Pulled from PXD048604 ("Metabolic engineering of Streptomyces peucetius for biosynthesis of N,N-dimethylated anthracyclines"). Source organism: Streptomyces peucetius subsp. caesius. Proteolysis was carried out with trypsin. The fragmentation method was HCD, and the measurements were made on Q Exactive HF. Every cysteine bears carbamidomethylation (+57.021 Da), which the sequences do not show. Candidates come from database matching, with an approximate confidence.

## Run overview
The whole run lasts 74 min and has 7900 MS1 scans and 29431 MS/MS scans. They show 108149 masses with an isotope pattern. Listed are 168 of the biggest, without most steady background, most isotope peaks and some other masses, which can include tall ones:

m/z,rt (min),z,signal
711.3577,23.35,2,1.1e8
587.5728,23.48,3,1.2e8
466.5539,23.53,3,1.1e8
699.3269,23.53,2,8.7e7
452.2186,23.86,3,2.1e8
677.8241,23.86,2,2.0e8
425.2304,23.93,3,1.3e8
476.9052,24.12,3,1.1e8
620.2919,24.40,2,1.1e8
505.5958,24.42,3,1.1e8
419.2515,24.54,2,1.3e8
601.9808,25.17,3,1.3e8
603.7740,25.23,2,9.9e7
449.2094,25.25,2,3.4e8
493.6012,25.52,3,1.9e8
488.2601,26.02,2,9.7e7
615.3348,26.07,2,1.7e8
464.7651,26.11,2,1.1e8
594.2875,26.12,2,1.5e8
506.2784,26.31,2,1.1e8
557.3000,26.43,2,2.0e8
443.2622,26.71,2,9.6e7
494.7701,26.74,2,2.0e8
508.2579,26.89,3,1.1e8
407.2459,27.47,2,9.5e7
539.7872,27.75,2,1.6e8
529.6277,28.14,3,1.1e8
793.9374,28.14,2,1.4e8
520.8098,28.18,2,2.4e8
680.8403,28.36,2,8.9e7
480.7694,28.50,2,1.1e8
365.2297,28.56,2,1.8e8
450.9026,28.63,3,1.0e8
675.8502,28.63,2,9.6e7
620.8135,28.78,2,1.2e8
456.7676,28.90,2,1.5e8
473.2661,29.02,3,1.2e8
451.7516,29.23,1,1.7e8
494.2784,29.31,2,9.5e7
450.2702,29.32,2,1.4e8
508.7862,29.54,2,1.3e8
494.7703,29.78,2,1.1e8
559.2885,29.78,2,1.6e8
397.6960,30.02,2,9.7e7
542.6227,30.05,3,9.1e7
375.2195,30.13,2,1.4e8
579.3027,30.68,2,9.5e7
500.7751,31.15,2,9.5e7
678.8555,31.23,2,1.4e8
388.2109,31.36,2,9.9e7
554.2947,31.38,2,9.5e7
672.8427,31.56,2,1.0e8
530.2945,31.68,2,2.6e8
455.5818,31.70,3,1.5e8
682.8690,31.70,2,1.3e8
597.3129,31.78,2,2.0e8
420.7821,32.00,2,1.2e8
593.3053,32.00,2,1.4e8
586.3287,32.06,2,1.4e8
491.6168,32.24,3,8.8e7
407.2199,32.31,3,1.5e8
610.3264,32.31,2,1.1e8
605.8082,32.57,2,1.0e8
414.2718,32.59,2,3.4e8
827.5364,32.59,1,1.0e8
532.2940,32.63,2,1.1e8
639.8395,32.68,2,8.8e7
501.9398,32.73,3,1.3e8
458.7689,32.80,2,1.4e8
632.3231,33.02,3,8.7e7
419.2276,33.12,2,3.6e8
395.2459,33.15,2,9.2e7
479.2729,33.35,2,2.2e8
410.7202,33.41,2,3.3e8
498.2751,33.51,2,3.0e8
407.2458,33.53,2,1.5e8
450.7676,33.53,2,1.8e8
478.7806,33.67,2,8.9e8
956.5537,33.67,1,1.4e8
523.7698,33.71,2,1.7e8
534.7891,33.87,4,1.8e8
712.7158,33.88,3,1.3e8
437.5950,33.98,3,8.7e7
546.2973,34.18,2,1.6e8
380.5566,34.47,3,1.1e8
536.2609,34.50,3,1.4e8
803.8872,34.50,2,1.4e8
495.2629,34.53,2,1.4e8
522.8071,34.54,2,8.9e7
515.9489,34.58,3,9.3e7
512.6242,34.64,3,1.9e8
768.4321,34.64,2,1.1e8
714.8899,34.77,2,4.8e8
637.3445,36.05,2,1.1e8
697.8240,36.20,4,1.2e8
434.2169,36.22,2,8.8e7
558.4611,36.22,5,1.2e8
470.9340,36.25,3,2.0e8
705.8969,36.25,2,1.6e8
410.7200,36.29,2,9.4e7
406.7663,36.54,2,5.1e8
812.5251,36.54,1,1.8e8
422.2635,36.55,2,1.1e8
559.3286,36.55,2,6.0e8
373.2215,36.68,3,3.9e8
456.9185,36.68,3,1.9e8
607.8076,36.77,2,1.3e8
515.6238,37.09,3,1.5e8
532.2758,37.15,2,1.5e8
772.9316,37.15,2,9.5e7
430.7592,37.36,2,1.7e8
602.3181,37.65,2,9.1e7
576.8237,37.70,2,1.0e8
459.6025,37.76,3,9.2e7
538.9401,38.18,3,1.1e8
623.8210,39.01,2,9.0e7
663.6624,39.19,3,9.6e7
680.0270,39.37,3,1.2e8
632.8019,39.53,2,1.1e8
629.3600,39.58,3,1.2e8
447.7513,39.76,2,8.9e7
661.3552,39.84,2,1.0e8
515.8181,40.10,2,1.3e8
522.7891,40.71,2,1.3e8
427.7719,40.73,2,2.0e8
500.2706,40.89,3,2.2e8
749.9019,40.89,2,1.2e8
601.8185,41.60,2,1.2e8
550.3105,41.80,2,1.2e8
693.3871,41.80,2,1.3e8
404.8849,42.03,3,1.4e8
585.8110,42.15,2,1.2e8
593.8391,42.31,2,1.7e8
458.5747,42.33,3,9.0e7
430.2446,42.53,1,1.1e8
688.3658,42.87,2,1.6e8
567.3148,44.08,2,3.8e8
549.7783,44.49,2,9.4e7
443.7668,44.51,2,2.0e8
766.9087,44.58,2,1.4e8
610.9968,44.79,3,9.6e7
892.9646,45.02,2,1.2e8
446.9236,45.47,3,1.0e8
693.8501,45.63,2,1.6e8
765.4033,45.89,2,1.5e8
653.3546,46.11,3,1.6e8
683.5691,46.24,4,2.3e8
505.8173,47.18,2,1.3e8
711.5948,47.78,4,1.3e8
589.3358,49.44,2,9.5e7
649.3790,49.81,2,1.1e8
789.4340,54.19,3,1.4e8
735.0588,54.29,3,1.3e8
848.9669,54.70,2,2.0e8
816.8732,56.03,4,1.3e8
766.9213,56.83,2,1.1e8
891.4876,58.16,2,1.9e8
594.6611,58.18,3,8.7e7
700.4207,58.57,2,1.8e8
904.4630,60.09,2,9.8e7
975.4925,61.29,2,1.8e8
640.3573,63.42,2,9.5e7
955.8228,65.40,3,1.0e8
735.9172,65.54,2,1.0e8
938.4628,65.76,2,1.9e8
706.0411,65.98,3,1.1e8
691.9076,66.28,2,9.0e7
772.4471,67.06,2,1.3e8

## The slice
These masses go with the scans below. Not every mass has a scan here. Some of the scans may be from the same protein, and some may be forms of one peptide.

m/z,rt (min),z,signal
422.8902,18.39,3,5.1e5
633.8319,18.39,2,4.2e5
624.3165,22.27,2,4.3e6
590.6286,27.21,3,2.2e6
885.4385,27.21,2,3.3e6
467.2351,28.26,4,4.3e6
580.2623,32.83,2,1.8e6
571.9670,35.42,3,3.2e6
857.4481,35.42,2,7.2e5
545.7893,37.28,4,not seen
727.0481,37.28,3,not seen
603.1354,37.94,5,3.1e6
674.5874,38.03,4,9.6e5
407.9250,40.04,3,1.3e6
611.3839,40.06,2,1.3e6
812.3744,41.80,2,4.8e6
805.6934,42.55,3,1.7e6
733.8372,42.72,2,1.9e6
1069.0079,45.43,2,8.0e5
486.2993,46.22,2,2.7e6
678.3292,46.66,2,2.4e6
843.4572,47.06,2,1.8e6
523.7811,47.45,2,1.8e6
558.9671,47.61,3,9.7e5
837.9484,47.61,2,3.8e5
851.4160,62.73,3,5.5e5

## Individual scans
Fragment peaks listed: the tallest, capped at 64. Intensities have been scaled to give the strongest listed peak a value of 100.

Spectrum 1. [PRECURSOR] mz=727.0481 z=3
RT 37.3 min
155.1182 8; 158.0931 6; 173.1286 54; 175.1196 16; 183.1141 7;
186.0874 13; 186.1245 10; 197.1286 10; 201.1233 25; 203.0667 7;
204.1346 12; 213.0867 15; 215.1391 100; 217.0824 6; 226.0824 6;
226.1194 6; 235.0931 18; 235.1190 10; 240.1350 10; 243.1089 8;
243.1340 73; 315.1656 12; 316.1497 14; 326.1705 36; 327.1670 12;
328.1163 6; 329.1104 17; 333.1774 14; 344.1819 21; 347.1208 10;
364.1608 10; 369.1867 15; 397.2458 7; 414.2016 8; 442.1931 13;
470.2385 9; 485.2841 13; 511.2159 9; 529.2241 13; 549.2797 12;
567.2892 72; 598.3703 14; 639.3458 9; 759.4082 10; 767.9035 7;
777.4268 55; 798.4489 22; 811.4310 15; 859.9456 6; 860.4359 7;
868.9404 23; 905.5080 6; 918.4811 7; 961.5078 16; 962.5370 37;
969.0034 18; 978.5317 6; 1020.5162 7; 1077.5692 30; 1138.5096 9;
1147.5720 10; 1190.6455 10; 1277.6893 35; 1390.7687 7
First choice: LETVDSGSISIDGKPLPHEGK
Confidence: 99%
Interpreted peaks: 204.13 is y2 +GK, 333.18 is y3 +E, 470.24 is y4 +H, 567.29 is y5 +P, 777.43 is y7 +PL, 962.54 is y9 +GK, 1077.57 is y10 +D, 1190.65 is y11 +I, 1277.69 is y12 +S, 639.35 is y12²⁺, 1390.77 is y13 +I, 811.43 is y16²⁺ +SGS, 868.94 is y17²⁺ +D, 918.48 is y18²⁺ +V, 969.00 is y19²⁺ +T, 243.13 is b2 +LE, 344.18 is b3 +T, 186.12 is y2-H2O, 315.17 is y3-H2O, 316.15 is y3-NH3, 549.28 is y5-H2O, 759.41 is y7-H2O, 859.95 is y17-H2O²⁺, 860.44 is y17-NH3²⁺, 326.17 is b3-H2O, 215.14 is a2, 173.13 is int. TV-CO, 183.11 is int. TV-H2O, 201.12 is int. TV, 203.07 is int. DS, 235.12 is int. PH, 347.12 is int. DSGS, 364.16 is int. PHE

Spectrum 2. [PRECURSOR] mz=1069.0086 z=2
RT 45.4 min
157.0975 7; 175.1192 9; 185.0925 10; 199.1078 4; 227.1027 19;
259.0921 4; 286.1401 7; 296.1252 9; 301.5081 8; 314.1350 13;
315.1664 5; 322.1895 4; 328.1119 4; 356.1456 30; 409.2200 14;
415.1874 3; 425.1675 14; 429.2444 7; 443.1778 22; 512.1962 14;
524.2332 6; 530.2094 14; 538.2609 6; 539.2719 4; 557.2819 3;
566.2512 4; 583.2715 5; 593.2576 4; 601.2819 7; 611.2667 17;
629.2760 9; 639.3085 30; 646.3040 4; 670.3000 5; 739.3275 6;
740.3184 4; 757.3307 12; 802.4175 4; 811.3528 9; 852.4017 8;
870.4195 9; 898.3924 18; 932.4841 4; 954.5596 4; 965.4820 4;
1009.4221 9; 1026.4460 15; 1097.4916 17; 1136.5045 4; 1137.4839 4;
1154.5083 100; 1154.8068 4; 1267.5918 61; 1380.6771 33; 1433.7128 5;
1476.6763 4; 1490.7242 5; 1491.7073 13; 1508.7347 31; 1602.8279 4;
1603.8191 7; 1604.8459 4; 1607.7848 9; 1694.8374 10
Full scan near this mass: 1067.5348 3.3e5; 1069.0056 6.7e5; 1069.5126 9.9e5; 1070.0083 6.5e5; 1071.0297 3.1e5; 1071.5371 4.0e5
First choice: SPEESVQLLGAQSGDTESFR
Confidence: 99%
Interpreted peaks: 175.12 is y1 +R, 322.19 is y2 +F, 409.22 is y3 +S, 538.26 is y4 +E, 639.31 is y5 +T, 811.35 is y7 +GD, 898.39 is y8 +S, 1026.45 is y9 +Q, 1097.49 is y10 +A, 1154.51 is y11 +G, 1267.59 is y12 +L, 1380.68 is y13 +L, 1508.73 is y14 +Q, 1694.84 is y16 +SV, 185.09 is b2 +SP, 314.14 is b3 +E, 443.18 is b4 +E, 530.21 is b5 +S, 629.28 is b6 +V, 757.33 is b7 +Q, 870.42 is b8 +L, 1009.42 is y9-NH3, 1136.50 is y11-H2O, 1137.48 is y11-NH3, 1490.72 is y14-H2O, 1491.71 is y14-NH3, 296.13 is b3-H2O, 425.17 is b4-H2O, 512.20 is b5-H2O, 611.27 is b6-H2O, 739.33 is b7-H2O, 740.32 is b7-NH3, 852.40 is b8-H2O, 157.10 is a2, 286.14 is a3, 601.28 is a6, 199.11 is int. PE-CO, 227.10 is int. PE, 259.09 is int. EE, 315.17 is int. SVQ, 356.15 is int. PEE, 670.30 is int. PEESVQ

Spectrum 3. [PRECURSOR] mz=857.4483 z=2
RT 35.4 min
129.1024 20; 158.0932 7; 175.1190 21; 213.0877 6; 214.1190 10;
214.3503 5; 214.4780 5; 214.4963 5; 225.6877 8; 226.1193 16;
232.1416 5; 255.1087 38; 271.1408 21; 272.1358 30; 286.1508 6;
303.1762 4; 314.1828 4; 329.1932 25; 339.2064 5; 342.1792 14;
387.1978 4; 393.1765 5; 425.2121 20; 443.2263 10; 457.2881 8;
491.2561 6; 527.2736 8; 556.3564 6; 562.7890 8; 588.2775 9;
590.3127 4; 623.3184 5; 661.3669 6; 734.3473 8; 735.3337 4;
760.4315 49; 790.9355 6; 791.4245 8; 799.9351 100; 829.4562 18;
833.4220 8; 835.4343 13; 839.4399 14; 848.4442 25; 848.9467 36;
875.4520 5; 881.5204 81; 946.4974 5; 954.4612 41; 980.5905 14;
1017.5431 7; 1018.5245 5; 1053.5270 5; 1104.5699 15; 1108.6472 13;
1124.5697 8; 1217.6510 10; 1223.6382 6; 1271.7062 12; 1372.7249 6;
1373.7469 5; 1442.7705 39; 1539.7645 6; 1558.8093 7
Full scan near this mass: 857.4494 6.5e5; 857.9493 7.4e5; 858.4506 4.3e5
First choice: DRPQLSAADVAVSTAGR
Confidence: 99%
Interpreted peaks: 175.12 is y1 +R, 232.14 is y2 +G, 303.18 is y3 +A, 491.26 is y5 +ST, 661.37 is y7 +AV, 760.43 is y8 +V, 875.45 is y9 +D, 946.50 is y10 +A, 1017.54 is y11 +A, 1104.57 is y12 +S, 1217.65 is y13 +L, 1442.77 is y15 +PQ, 799.94 is y16²⁺ +R, 272.14 is b2 +DR, 839.44 is b8, 954.46 is b9 +D, 1053.53 is b10 +V, 527.27 is b10²⁺, 1124.57 is b11 +A, 562.79 is b11²⁺, 1223.64 is b12 +V, 1539.76 is b16, 158.09 is y1-NH3, 286.15 is y3-NH3, 387.20 is y4-NH3, 790.94 is y16-H2O²⁺, 791.42 is y16-NH3²⁺, 255.11 is b2-NH3, 848.44 is prec-H2O²⁺, 848.95 is prec-NH3²⁺, 226.12 is int. PQ

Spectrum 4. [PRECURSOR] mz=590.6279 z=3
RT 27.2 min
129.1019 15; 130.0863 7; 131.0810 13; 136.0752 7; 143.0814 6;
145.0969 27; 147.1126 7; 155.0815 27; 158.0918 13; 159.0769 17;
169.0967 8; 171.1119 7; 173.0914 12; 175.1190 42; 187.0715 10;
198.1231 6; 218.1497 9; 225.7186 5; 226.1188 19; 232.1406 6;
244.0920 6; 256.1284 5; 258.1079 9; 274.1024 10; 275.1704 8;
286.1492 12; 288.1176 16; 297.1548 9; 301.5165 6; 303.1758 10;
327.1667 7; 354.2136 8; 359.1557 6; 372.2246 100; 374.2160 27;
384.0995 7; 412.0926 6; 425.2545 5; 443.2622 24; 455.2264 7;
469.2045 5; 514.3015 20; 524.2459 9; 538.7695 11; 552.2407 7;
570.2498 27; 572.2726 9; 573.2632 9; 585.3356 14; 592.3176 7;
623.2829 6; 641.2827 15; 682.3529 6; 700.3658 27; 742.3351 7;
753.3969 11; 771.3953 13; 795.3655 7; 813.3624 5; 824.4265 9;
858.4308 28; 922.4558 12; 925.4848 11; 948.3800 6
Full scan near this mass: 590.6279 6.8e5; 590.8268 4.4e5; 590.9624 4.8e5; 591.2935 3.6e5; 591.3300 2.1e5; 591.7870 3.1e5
First choice: TAPTGAGADAVSADAAAPGAK
Confidence: 99%
Interpreted peaks: 147.11 is y1 +K, 218.15 is y2 +A, 275.17 is y3 +G, 372.22 is y4 +P, 443.26 is y5 +A, 514.30 is y6 +A, 585.34 is y7 +A, 700.37 is y8 +D, 771.40 is y9 +A, 858.43 is y10 +S, 173.09 is b2 +TA, 742.34 is b9, 813.36 is b10 +A, 129.10 is y1-H2O, 130.09 is y1-NH3, 354.21 is y4-H2O, 682.35 is y8-H2O, 753.40 is y9-H2O, 155.08 is b2-H2O, 795.37 is b10-H2O, 145.10 is a2, 131.08 is int. TG-CO, 143.08 is int. AA, 159.08 is int. TG, 169.10 is int. AP, 171.11 is int. AV, 187.07 is int. AD, 226.12 is int. APG, 244.09 is int. GAD, 256.13 is int. PTG, 258.11 is int. ADA, 274.10 is int. SAD, 297.15 is int. AAPG, 327.17 is int. APTG, 455.23 is int. PTGAGA

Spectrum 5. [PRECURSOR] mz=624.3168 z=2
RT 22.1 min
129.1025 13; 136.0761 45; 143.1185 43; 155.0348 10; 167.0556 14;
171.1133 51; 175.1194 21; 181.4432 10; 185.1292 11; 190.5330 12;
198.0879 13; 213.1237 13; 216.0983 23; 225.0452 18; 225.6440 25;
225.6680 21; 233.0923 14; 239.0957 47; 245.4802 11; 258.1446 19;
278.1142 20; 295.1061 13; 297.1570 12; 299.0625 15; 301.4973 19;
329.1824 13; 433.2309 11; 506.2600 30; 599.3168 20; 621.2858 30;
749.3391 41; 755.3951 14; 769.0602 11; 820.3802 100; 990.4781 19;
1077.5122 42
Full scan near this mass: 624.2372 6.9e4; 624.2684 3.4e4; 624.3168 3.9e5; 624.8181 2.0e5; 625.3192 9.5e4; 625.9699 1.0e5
First choice: VASGLAQDETTR
Confidence: 99%
Interpreted peaks: 175.12 is y1 +R, 506.26 is y4 +ETT, 621.29 is y5 +D, 749.34 is y6 +Q, 820.38 is y7 +A, 990.48 is y9 +GL, 1077.51 is y10 +S, 171.11 is b2 +VA, 258.14 is b3 +S, 297.16 is b4-H2O, 143.12 is a2, 185.13 is int. LA, 198.09 is int. ASG-H2O, 216.10 is int. ASG, 329.18 is int. ASGL

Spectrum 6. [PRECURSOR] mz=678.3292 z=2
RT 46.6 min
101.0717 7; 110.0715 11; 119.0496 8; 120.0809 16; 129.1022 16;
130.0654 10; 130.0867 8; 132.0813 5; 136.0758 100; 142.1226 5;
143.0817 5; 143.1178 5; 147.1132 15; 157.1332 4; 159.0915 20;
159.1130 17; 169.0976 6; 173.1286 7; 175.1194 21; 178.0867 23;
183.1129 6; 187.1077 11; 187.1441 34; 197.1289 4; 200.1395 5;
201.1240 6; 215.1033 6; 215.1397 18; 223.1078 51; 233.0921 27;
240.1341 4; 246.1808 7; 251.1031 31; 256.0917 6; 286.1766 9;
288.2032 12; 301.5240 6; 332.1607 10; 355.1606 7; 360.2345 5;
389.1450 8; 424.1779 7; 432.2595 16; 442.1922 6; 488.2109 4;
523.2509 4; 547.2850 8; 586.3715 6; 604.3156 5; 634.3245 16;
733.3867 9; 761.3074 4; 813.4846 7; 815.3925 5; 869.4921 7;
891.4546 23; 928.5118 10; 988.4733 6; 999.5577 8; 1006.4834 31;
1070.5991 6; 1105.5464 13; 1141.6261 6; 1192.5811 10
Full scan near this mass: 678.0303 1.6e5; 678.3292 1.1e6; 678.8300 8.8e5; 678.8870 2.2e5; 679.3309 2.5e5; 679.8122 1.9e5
First choice: YSVDGTVSDWVK
Confidence: 99%
From: Immune inhibitor A (OGH68_13245, A0ABY6I6I0)
Interpreted peaks: 147.11 is y1 +K, 246.18 is y2 +V, 432.26 is y3 +W, 547.29 is y4 +D, 634.32 is y5 +S, 733.39 is y6 +V, 891.45 is y8 +GT, 1006.48 is y9 +D, 1105.55 is y10 +V, 1192.58 is y11 +S, 251.10 is b2 +YS, 129.10 is y1-H2O, 130.09 is y1-NH3, 988.47 is y9-H2O, 233.09 is b2-H2O, 332.16 is b3-H2O, 223.11 is a2, 159.11 is int. SV-CO, 169.10 is int. SV-H2O, 173.13 is int. TV-CO, 183.11 is int. TV-H2O, 187.11 is int. SV, 201.12 is int. TV, 215.10 is int. VD, 389.15 is int. SDW, 488.21 is int. VSDW, 136.08 is immonium Y, 159.09 is immonium W

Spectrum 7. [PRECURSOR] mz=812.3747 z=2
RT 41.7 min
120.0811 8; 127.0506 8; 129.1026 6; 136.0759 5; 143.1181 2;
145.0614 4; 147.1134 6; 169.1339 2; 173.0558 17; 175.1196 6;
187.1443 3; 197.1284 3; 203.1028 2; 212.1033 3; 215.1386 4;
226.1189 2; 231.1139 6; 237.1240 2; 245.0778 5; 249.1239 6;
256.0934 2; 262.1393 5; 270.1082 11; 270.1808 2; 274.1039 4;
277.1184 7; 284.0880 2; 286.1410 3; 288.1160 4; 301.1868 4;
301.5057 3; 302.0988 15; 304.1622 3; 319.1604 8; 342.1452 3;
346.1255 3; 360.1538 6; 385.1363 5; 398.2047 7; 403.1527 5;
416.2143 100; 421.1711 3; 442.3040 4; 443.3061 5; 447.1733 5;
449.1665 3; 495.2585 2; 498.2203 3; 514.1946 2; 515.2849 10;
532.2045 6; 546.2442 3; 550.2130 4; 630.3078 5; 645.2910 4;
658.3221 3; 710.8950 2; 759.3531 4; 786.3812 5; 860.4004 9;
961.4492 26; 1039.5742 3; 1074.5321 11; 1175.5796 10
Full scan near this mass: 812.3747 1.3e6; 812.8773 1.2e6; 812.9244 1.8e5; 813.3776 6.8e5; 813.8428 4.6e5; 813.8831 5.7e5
First choice: GDEFTITTEDVPGDK
Confidence: 99%
Interpreted peaks: 147.11 is y1 +K, 262.14 is y2 +D, 319.16 is y3 +G, 416.21 is y4 +P, 515.28 is y5 +V, 630.31 is y6 +D, 759.35 is y7 +E, 860.40 is y8 +T, 961.45 is y9 +T, 1074.53 is y10 +I, 1175.58 is y11 +T, 173.06 is b2 +GD, 302.10 is b3 +E, 449.17 is b4 +F, 550.21 is b5 +T, 129.10 is y1-H2O, 398.20 is y4-H2O, 284.09 is b3-H2O, 532.20 is b5-H2O, 645.29 is b6-H2O, 145.06 is a2, 274.10 is a3, 421.17 is a4, 169.13 is int. VP-CO, 187.14 is int. TI-CO, 197.13 is int. VP, 203.10 is int. TT, 215.14 is int. TI, 231.11 is int. FT-H2O, 245.08 is int. DE, 249.12 is int. FT, 270.11 is int. PGD, 277.12 is int. EF, 346.13 is int. TED, 447.17 is int. TTED, 120.08 is immonium F

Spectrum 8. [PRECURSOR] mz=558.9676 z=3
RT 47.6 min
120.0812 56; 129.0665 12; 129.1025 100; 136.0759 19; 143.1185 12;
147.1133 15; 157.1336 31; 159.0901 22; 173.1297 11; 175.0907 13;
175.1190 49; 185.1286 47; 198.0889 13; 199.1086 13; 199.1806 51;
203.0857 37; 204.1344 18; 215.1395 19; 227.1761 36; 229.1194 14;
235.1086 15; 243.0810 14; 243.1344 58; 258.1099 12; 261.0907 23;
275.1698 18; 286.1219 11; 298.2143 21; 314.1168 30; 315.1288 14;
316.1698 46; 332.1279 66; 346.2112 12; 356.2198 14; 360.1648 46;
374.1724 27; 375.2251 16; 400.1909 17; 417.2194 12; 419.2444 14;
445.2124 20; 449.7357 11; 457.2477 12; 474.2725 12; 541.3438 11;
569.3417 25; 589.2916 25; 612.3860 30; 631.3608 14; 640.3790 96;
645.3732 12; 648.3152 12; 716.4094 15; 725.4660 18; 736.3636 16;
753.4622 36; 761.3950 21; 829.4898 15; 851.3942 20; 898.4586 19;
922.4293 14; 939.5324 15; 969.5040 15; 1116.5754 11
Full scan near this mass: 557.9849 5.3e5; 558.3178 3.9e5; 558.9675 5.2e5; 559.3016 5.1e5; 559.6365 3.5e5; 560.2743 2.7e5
First choice: VRELAALADFDQAAGK
Confidence: 99%
From: histidine kinase (OGH68_24765, A0ABY6IBI3)
Interpreted peaks: 147.11 is y1 +K, 204.13 is y2 +G, 275.17 is y3 +A, 346.21 is y4 +A, 474.27 is y5 +Q, 589.29 is y6 +D, 736.36 is y7 +F, 851.39 is y8 +D, 922.43 is y9 +A, 569.34 is b5, 640.38 is b6 +A, 753.46 is b7 +L, 939.53 is b9 +AD, 129.10 is y1-H2O, 541.34 is a5, 612.39 is a6, 725.47 is a7, 315.13 is int. DQA, 120.08 is immonium F

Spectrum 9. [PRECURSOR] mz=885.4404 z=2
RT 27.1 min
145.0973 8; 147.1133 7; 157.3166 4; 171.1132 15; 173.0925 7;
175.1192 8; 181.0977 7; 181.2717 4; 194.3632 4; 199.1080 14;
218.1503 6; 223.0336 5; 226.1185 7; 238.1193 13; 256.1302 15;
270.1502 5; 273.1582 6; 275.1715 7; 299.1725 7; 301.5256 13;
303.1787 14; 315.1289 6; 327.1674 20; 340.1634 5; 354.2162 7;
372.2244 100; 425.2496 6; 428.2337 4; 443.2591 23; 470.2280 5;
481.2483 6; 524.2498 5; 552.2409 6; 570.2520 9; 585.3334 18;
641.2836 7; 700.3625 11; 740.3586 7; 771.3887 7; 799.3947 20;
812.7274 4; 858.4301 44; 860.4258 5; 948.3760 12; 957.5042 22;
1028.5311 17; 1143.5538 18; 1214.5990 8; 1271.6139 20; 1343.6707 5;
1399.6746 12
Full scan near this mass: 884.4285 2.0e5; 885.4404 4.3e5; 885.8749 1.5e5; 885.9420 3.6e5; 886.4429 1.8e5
The same neutral mass as scan 4, in a different charge state and at about the same time. Recurring here: that scan's y2, y3, y4, y5, y7, y8, y9 and y10.
First choice: TAPTGAGADAVSADAAAPGAK
Confidence: 99%
Interpreted peaks: 147.11 is y1 +K, 218.15 is y2 +A, 275.17 is y3 +G, 372.22 is y4 +P, 443.26 is y5 +A, 585.33 is y7 +AA, 700.36 is y8 +D, 771.39 is y9 +A, 858.43 is y10 +S, 957.50 is y11 +V, 1028.53 is y12 +A, 1143.55 is y13 +D, 1214.60 is y14 +A, 1271.61 is y15 +G, 1399.67 is y17 +GA, 799.39 is y19²⁺ +PT, 173.09 is b2 +TA, 481.25 is b6-H2O, 145.10 is a2, 171.11 is int. AV, 181.10 is int. PT-H2O, 199.11 is int. PT, 226.12 is int. APG, 238.12 is int. PTG-H2O, 256.13 is int. PTG, 315.13 is int. AGAD, 327.17 is int. APTG

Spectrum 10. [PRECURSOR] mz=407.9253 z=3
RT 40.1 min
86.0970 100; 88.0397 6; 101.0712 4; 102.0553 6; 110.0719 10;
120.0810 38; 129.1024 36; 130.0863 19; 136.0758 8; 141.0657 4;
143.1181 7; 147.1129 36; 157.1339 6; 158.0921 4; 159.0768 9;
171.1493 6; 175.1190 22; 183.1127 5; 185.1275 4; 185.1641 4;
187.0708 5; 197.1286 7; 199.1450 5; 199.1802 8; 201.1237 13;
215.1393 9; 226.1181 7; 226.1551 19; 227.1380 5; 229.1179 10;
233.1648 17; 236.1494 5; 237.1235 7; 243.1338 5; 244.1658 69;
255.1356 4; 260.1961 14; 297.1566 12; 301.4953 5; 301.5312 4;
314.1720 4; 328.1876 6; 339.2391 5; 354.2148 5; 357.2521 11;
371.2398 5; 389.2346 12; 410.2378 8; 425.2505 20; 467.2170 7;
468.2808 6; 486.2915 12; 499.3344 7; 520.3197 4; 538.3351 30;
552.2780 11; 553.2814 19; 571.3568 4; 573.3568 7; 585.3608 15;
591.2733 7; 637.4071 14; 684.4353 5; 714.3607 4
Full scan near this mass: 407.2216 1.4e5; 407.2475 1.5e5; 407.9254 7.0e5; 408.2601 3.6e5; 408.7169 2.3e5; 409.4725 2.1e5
First choice: KPQALVVELPK
Confidence: 99%
From: Immune inhibitor A (OGH68_13245, A0ABY6I6I0)
Interpreted peaks: 147.11 is y1 +K, 244.17 is y2 +P, 357.25 is y3 +L, 486.29 is y4 +E, 585.36 is y5 +V, 684.44 is y6 +V, 226.16 is b2 +KP, 354.21 is b3 +Q, 425.25 is b4 +A, 538.34 is b5 +L, 637.41 is b6 +V, 129.10 is y1-H2O, 130.09 is y1-NH3, 227.14 is y2-NH3, 339.24 is y3-H2O, 468.28 is y4-H2O, 520.32 is b5-H2O, 157.13 is int. AL-CO, 171.15 is int. VV-CO, 185.13 is int. AL, 199.15 is int. VV, 201.12 is int. VE-CO, 215.14 is int. EL-CO, 226.12 is int. PQ, 229.12 is int. VE, 243.13 is int. EL, 297.16 is int. PQA, 328.19 is int. VVE, 410.24 is int. PQAL, 86.10 is immonium L/I, 101.07 is immonium Q, 102.06 is immonium E

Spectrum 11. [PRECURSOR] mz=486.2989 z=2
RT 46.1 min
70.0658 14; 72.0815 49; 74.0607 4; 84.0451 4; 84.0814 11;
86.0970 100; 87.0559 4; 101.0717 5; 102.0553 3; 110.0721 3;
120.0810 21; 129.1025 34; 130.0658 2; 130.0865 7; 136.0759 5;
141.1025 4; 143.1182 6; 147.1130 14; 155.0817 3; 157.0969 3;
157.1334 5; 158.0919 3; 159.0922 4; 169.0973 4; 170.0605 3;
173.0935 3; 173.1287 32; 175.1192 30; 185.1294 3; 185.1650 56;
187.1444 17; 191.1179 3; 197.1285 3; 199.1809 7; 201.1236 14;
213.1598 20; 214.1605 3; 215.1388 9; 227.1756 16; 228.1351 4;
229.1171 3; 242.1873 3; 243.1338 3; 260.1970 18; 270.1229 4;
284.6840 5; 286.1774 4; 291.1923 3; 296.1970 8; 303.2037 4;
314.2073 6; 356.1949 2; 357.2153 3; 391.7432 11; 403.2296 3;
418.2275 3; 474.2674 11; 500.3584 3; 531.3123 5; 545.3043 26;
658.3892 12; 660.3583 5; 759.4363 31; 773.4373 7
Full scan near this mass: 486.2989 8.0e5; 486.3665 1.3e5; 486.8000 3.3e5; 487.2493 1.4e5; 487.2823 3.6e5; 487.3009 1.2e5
First choice: LVTLAALDR
Confidence: 99%
From: histidine kinase (OGH68_24765, A0ABY6IBI3)
Interpreted peaks: 175.12 is y1 +R, 403.23 is y3 +LD, 474.27 is y4 +A, 545.30 is y5 +A, 658.39 is y6 +L, 759.44 is y7 +T, 213.16 is b2 +LV, 314.21 is b3 +T, 158.09 is y1-NH3, 296.20 is b3-H2O, 185.17 is a2, 157.13 is int. LA-CO, 173.13 is int. VT-CO, 185.13 is int. LA, 187.14 is int. TL-CO, 197.13 is int. TL-H2O, 201.12 is int. VT, 215.14 is int. TL, 229.12 is int. LD, 286.18 is int. TLA, 357.22 is int. TLAA, 72.08 is immonium V, 74.06 is immonium T, 86.10 is immonium L/I

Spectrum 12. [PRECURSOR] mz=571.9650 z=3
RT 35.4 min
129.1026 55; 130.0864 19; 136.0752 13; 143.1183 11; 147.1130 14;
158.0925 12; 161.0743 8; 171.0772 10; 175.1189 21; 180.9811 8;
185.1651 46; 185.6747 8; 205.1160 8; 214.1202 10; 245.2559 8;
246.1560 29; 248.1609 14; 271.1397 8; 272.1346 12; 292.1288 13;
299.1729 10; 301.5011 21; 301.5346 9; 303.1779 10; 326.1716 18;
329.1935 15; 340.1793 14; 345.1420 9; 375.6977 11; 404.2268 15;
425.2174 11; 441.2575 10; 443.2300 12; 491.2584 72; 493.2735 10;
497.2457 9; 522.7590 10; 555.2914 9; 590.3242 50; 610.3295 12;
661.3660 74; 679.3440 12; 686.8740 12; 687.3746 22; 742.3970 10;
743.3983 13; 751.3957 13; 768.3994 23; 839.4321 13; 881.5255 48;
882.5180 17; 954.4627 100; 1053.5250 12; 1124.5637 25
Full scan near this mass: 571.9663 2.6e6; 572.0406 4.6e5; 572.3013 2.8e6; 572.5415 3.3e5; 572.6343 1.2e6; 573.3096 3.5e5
Same neutral mass as scan 3, in a different charge state and at about the same time. Recurring here: that scan's b8, b9, b10, b11, y1, y3, y5 and y7.
First choice: DRPQLSAADVAVSTAGR
Confidence: 90%
Interpreted peaks: 175.12 is y1 +R, 303.18 is y3 +AG, 404.23 is y4 +T, 491.26 is y5 +S, 590.32 is y6 +V, 661.37 is y7 +A, 272.13 is b2 +DR, 497.25 is b4 +PQ, 610.33 is b5 +L, 768.40 is b7 +SA, 839.43 is b8 +A, 954.46 is b9 +D, 1053.53 is b10 +V, 1124.56 is b11 +A, 158.09 is y1-NH3, 743.40 is y8-NH3, 679.34 is b6-H2O, 340.18 is b6-H2O²⁺, 375.70 is b7-H2O²⁺, 345.14 is int. SAAD

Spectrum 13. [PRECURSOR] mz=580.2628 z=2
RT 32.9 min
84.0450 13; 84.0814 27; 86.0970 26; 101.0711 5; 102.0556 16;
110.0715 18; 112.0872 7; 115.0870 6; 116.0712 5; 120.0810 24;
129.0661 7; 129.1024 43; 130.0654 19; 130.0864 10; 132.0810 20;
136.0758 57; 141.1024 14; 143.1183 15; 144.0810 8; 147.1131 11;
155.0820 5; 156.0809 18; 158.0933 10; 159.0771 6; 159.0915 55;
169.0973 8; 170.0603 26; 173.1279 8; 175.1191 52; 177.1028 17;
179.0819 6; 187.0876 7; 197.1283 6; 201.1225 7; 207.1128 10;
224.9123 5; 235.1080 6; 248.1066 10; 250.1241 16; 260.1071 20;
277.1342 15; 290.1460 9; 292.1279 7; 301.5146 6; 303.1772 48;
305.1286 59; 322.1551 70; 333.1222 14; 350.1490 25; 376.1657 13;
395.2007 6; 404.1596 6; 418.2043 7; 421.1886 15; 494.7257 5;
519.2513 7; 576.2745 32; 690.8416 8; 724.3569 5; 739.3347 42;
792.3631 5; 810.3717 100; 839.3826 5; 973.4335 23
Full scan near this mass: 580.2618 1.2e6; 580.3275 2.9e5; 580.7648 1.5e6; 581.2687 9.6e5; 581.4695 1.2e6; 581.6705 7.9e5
First choice: WYAYGTDAGR
Confidence: 99%
From: Immune inhibitor A (OGH68_13245, A0ABY6I6I0)
Interpreted peaks: 175.12 is y1 +R, 303.18 is y3 +AG, 418.20 is y4 +D, 519.25 is y5 +T, 576.27 is y6 +G, 739.33 is y7 +Y, 810.37 is y8 +A, 973.43 is y9 +Y, 350.15 is b2 +WY, 421.19 is b3 +A, 158.09 is y1-NH3, 792.36 is y8-H2O, 322.16 is a2, 101.07 is int. AG-CO, 129.07 is int. AG, 159.08 is int. GT, 207.11 is int. YA-CO, 235.11 is int. YA, 292.13 is int. AYG, 112.09 is immonium R-NH3, 136.08 is immonium Y, 159.09 is immonium W

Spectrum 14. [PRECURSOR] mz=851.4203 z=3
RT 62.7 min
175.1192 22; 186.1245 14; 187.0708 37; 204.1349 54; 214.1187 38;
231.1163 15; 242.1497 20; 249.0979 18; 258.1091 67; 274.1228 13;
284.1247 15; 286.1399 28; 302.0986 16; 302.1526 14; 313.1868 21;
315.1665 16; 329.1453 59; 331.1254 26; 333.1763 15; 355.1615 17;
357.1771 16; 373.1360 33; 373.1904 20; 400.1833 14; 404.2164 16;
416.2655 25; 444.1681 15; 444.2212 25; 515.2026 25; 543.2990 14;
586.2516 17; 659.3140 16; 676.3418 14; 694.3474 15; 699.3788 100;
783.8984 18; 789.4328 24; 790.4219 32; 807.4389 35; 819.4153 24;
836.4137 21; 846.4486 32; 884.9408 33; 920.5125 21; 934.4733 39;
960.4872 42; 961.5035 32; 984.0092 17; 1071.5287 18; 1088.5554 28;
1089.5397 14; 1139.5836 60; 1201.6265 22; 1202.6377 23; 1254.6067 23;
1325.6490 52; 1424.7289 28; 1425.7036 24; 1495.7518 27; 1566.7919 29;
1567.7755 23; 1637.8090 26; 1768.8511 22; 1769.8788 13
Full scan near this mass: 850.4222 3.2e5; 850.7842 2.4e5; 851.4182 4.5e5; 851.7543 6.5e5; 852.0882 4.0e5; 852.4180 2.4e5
First choice: AAADADAVVMAAAVADFRPATYAEGK
Confidence: 99%
Interpreted peaks: 204.13 is y2 +GK, 333.18 is y3 +E, 404.22 is y4 +A, 836.41 is y8, 1139.58 is y10 +FR, 1254.61 is y11 +D, 1325.65 is y12 +A, 1424.73 is y13 +V, 1495.75 is y14 +A, 1566.79 is y15 +A, 783.90 is y15²⁺, 1637.81 is y16 +A, 819.42 is y16²⁺, 1768.85 is y17 +M, 884.94 is y17²⁺, 934.47 is y18²⁺ +V, 984.01 is y19²⁺ +V, 214.12 is b3 +AAA, 329.15 is b4 +D, 400.18 is b5 +A, 515.20 is b6 +D, 586.25 is b7 +A, 315.17 is y3-H2O, 186.12 is a3, 187.07 is int. AD, 231.12 is int. VM, 242.15 is int. AAV, 258.11 is int. AAD, 274.12 is int. MAA, 286.14 is int. DAV, 302.10 is int. DAD, 302.15 is int. VMA, 313.19 is int. AAAV, 357.18 is int. ADAV, 373.14 is int. ADAD, 373.19 is int. VMAA
Probable co-eluting peptide: QHVESLILTNDVLQNFPADQLR/3 at m/z 850.78, with 175.12 is y1, 694.35 is b6, 699.38 is y6, 807.44 is b7, 846.45 is y7, 960.49 is y8, 1088.56 is y9, 1201.63 is y10

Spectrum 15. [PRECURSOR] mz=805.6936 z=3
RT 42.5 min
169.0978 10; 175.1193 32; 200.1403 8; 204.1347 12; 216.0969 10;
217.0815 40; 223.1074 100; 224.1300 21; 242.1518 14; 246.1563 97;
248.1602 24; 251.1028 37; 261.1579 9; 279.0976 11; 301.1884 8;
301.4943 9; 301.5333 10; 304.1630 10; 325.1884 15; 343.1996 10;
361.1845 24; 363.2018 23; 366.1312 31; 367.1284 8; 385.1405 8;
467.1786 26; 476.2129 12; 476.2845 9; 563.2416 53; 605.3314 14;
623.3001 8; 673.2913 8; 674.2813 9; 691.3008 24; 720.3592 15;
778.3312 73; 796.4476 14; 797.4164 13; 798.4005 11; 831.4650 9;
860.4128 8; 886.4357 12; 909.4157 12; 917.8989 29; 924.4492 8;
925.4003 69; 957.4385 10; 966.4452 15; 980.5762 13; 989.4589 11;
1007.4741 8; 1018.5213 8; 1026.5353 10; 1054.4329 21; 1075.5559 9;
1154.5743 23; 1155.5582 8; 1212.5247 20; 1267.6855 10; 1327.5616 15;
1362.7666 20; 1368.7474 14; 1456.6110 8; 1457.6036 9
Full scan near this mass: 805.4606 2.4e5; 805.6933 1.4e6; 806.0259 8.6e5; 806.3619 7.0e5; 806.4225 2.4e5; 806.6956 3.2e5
First choice: unidentified

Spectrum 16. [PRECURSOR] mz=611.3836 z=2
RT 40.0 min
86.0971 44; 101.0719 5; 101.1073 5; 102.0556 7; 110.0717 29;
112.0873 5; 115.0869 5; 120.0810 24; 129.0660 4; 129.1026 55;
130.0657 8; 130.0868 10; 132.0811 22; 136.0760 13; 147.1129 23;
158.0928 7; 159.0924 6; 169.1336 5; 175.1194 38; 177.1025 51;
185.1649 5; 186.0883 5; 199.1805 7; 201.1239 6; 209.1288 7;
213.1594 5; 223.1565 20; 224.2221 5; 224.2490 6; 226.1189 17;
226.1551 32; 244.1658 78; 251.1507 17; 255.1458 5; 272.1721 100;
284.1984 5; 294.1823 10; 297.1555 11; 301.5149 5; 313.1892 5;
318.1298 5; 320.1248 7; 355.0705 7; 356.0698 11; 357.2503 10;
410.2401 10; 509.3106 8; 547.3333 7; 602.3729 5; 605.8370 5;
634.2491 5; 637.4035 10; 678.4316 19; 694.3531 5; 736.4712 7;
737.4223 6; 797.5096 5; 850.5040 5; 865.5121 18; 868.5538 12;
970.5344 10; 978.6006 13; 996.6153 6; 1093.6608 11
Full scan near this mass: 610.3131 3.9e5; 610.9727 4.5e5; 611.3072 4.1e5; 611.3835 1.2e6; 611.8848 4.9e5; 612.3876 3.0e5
Same neutral mass as scan 10, at another charge and at about the same time. Recurring here: scan 10's b2, b6, y1, y2 and y3.
First choice: KPQALVVELPK
Confidence: 99%
From: Immune inhibitor A (OGH68_13245, A0ABY6I6I0)
Interpreted peaks: 147.11 is y1 +K, 244.17 is y2 +P, 357.25 is y3 +L, 797.51 is y7, 868.55 is y8 +A, 996.62 is y9 +Q, 1093.66 is y10 +P, 547.33 is y10²⁺, 226.16 is b2 +KP, 637.40 is b6, 736.47 is b7 +V, 865.51 is b8 +E, 978.60 is b9 +L, 129.10 is y1-H2O, 130.09 is y1-NH3, 209.13 is b2-NH3, 101.11 is a1, 602.37 is prec-H2O²⁺, 284.20 is int. ALV, 297.16 is int. PQA, 313.19 is int. QAL, 410.24 is int. PQAL, 509.31 is int. PQALV, 86.10 is immonium L/I, 101.07 is immonium Q, 102.06 is immonium E

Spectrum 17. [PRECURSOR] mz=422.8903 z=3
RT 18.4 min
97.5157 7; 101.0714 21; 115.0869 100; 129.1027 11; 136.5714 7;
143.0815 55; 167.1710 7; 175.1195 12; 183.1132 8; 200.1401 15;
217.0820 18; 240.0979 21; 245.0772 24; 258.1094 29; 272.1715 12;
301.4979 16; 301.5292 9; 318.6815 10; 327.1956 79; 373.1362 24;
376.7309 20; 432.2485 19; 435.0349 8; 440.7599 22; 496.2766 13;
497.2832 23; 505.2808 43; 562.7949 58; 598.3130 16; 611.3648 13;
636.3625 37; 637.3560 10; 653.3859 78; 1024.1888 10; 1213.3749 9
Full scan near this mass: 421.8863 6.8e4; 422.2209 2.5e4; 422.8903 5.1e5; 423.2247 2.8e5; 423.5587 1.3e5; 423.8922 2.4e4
First choice: AADEQVPAGRPR
Confidence: 99%
Interpreted peaks: 175.12 is y1 +R, 272.17 is y2 +P, 653.39 is y6, 327.20 is y6²⁺, 376.73 is y7²⁺ +V, 440.76 is y8²⁺ +Q, 505.28 is y9²⁺ +E, 562.79 is y10²⁺ +D, 598.31 is y11²⁺ +A, 143.08 is b2 +AA, 258.11 is b3 +D, 636.36 is y6-NH3, 318.68 is y6-NH3²⁺, 432.25 is y8-NH3²⁺, 496.28 is y9-H2O²⁺, 240.10 is b3-H2O, 115.09 is a2, 217.08 is int. DE-CO, 245.08 is int. DE, 373.14 is int. DEQ, 101.07 is immonium Q

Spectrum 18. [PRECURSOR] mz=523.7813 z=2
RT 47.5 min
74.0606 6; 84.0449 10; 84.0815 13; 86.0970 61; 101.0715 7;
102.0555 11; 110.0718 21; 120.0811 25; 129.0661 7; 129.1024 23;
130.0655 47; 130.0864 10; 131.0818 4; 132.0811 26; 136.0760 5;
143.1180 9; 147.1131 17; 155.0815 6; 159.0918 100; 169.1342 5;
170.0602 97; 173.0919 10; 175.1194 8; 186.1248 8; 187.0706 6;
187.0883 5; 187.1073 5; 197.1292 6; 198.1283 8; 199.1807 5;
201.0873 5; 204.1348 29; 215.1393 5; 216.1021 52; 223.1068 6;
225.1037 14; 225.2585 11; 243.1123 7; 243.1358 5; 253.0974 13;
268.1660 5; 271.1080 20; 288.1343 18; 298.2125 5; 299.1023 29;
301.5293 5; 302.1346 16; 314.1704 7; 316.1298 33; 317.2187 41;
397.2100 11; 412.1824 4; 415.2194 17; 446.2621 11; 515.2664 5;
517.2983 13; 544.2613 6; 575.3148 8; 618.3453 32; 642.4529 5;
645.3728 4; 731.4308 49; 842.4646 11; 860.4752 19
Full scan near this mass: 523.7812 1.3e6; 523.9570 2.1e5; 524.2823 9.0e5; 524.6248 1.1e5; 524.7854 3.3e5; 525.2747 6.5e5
First choice: WELTAELGK
Confidence: 99%
Interpreted peaks: 147.11 is y1 +K, 204.13 is y2 +G, 317.22 is y3 +L, 446.26 is y4 +E, 517.30 is y5 +A, 618.35 is y6 +T, 731.43 is y7 +L, 860.48 is y8 +E, 316.13 is b2 +WE, 129.10 is y1-H2O, 130.09 is y1-NH3, 186.12 is y2-H2O, 187.11 is y2-NH3, 842.46 is y8-H2O, 288.13 is a2, 515.27 is prec-NH3²⁺, 155.08 is int. TA-H2O, 173.09 is int. TA, 197.13 is int. LT-H2O, 201.09 is int. AE, 215.14 is int. LT, 243.14 is int. EL, 302.13 is int. TAE, 314.17 is int. AEL, 415.22 is int. ELTA, 74.06 is immonium T, 84.04 is immonium E-H2O, 84.08 is immonium K-NH3, 86.10 is immonium L/I, 102.06 is immonium E, 159.09 is immonium W

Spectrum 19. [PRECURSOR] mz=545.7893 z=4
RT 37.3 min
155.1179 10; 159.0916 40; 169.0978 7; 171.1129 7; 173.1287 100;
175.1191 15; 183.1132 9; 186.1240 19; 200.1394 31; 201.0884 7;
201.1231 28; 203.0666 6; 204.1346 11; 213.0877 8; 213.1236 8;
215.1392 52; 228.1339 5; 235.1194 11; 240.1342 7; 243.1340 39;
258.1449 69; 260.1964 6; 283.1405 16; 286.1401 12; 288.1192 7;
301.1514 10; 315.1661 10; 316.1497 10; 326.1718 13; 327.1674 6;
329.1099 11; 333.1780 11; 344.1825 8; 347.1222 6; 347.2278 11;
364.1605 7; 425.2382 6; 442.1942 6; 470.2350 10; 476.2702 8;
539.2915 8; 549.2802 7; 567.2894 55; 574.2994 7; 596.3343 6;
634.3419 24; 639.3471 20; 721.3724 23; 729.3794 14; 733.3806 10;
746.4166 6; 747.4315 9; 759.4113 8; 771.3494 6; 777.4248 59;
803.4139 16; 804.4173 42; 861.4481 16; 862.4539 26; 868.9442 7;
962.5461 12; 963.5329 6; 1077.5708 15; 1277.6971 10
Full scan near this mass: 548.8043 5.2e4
First choice: LETVDSGSISIDGKPLPHEGK as its M+1 isotope
Confidence: 99%
Interpreted peaks: 204.13 is y2 +GK, 333.18 is y3 +E, 470.24 is y4 +H, 567.29 is y5 +P, 777.42 is y7 +PL, 962.55 is y9 +GK, 1077.57 is y10 +D, 539.29 is y10²⁺, 1277.70 is y12 +SI, 639.35 is y12²⁺, 868.94 is y17²⁺, 243.13 is b2 +LE, 344.18 is b3 +T, 186.12 is y2-H2O, 315.17 is y3-H2O, 316.15 is y3-NH3, 549.28 is y5-H2O, 759.41 is y7-H2O, 326.17 is b3-H2O, 425.24 is b4-H2O, 771.35 is b8-H2O, 215.14 is a2, 240.13 is int. GSI-H2O, 258.14 is int. GSI, 286.14 is int. IDG, 301.15 is int. DGK, 347.12 is int. DSGS, 364.16 is int. PHE, 574.30 is int. PLPHE

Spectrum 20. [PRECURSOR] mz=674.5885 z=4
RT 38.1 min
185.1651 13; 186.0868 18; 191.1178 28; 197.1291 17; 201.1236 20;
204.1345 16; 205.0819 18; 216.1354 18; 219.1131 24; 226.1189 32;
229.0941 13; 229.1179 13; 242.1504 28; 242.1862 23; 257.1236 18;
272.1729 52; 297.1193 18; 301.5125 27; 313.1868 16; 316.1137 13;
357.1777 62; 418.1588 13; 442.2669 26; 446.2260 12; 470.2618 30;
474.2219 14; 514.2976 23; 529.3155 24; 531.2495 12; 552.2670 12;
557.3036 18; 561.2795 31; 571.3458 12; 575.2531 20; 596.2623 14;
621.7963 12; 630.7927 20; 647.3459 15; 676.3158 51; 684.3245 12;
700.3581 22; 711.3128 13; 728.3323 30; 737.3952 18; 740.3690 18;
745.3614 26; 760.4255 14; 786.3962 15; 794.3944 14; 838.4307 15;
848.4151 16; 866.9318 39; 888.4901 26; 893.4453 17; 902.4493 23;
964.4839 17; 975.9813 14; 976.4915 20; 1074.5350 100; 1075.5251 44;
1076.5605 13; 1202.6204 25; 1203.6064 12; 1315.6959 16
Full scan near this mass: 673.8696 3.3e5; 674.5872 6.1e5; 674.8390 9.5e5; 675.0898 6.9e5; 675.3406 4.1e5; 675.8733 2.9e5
First choice: FNQGQVAFAGSDSALKPEEVEESKK
Confidence: 90%
Interpreted peaks: 1074.54 is y9, 1202.62 is y10 +K, 1315.70 is y11 +L, 737.40 is y13²⁺ +SA, 838.43 is y15²⁺ +SD, 866.93 is y16²⁺ +G, 902.45 is y17²⁺ +A, 975.98 is y18²⁺ +F, 575.25 is b5, 745.36 is b7 +VA, 786.40 is y14-NH3²⁺, 893.45 is y17-H2O²⁺, 728.33 is b7-NH3, 474.22 is int. EESK, 976.49 is y18²⁺ isotope

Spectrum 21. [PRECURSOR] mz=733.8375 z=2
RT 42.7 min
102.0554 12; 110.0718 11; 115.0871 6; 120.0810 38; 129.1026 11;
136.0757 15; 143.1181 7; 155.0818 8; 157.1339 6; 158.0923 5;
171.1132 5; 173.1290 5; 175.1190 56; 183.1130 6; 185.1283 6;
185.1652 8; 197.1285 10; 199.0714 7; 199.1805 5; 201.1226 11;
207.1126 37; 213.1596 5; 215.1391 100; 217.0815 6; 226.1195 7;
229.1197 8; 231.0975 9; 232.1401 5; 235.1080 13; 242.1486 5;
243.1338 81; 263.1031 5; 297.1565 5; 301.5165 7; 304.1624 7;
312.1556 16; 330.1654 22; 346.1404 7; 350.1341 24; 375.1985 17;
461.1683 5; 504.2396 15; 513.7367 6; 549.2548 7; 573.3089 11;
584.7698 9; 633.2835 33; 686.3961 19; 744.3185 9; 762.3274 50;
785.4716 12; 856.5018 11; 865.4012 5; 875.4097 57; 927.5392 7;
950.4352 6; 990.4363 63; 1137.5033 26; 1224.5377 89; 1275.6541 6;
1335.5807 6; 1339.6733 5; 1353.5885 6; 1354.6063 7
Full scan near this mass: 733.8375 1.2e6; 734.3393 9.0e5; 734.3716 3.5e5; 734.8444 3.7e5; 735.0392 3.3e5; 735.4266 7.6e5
First choice: LESFDLEEEAER
Confidence: 99%
Interpreted peaks: 175.12 is y1 +R, 304.16 is y2 +E, 375.20 is y3 +A, 504.24 is y4 +E, 633.28 is y5 +E, 762.33 is y6 +E, 875.41 is y7 +L, 990.44 is y8 +D, 1137.50 is y9 +F, 1224.54 is y10 +S, 1353.59 is y11 +E, 243.13 is b2 +LE, 330.17 is b3 +S, 158.09 is y1-NH3, 744.32 is y6-H2O, 1335.58 is y11-H2O, 312.16 is b3-H2O, 215.14 is a2, 199.07 is int. ES-H2O, 201.12 is int. DL-CO, 207.11 is int. SF-CO, 217.08 is int. ES, 229.12 is int. DL, 235.11 is int. SF, 263.10 is int. FD, 350.13 is int. SFD, 102.06 is immonium E, 120.08 is immonium F

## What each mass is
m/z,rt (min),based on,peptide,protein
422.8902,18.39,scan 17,AADEQVPAGRPR,-
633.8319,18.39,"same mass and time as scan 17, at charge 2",AADEQVPAGRPR,-
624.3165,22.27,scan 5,VASGLAQDETTR,-
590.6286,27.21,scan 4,TAPTGAGADAVSADAAAPGAK,-
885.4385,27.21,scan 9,TAPTGAGADAVSADAAAPGAK,-
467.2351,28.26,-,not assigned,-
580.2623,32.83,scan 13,WYAYGTDAGR,Immune inhibitor A (A0ABY6I6I0)
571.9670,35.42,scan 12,DRPQLSAADVAVSTAGR,-
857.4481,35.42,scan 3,DRPQLSAADVAVSTAGR,-
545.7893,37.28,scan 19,LETVDSGSISIDGKPLPHEGK as its M+1 isotope,-
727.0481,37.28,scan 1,LETVDSGSISIDGKPLPHEGK,-
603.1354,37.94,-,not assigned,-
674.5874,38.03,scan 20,FNQGQVAFAGSDSALKPEEVEESKK,-
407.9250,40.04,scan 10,KPQALVVELPK,Immune inhibitor A (A0ABY6I6I0)
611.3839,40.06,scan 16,KPQALVVELPK,Immune inhibitor A (A0ABY6I6I0)
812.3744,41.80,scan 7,GDEFTITTEDVPGDK,-
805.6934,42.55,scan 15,not assigned,-
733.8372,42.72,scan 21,LESFDLEEEAER,-
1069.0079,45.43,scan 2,SPEESVQLLGAQSGDTESFR,-
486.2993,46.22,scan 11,LVTLAALDR,histidine kinase (A0ABY6IBI3)
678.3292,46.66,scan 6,YSVDGTVSDWVK,Immune inhibitor A (A0ABY6I6I0)
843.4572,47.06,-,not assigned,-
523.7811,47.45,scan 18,WELTAELGK,-
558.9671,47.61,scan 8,VRELAALADFDQAAGK,histidine kinase (A0ABY6IBI3)
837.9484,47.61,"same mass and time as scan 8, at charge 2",VRELAALADFDQAAGK,histidine kinase (A0ABY6IBI3)
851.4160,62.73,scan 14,AAADADAVVMAAAVADFRPATYAEGK,-

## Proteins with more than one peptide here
- Scans 6, 10, 13 and 16: 3 peptides of Immune inhibitor A (OGH68_13245, A0ABY6I6I0). These scans cover residues 208-219, 322-331 and 451-461 of its 805 residues.
- Scans 8 and 11: 2 peptides of histidine kinase (OGH68_24765, A0ABY6IBI3). These scans cover residues 75-83 and 269-284 of its 1072 residues.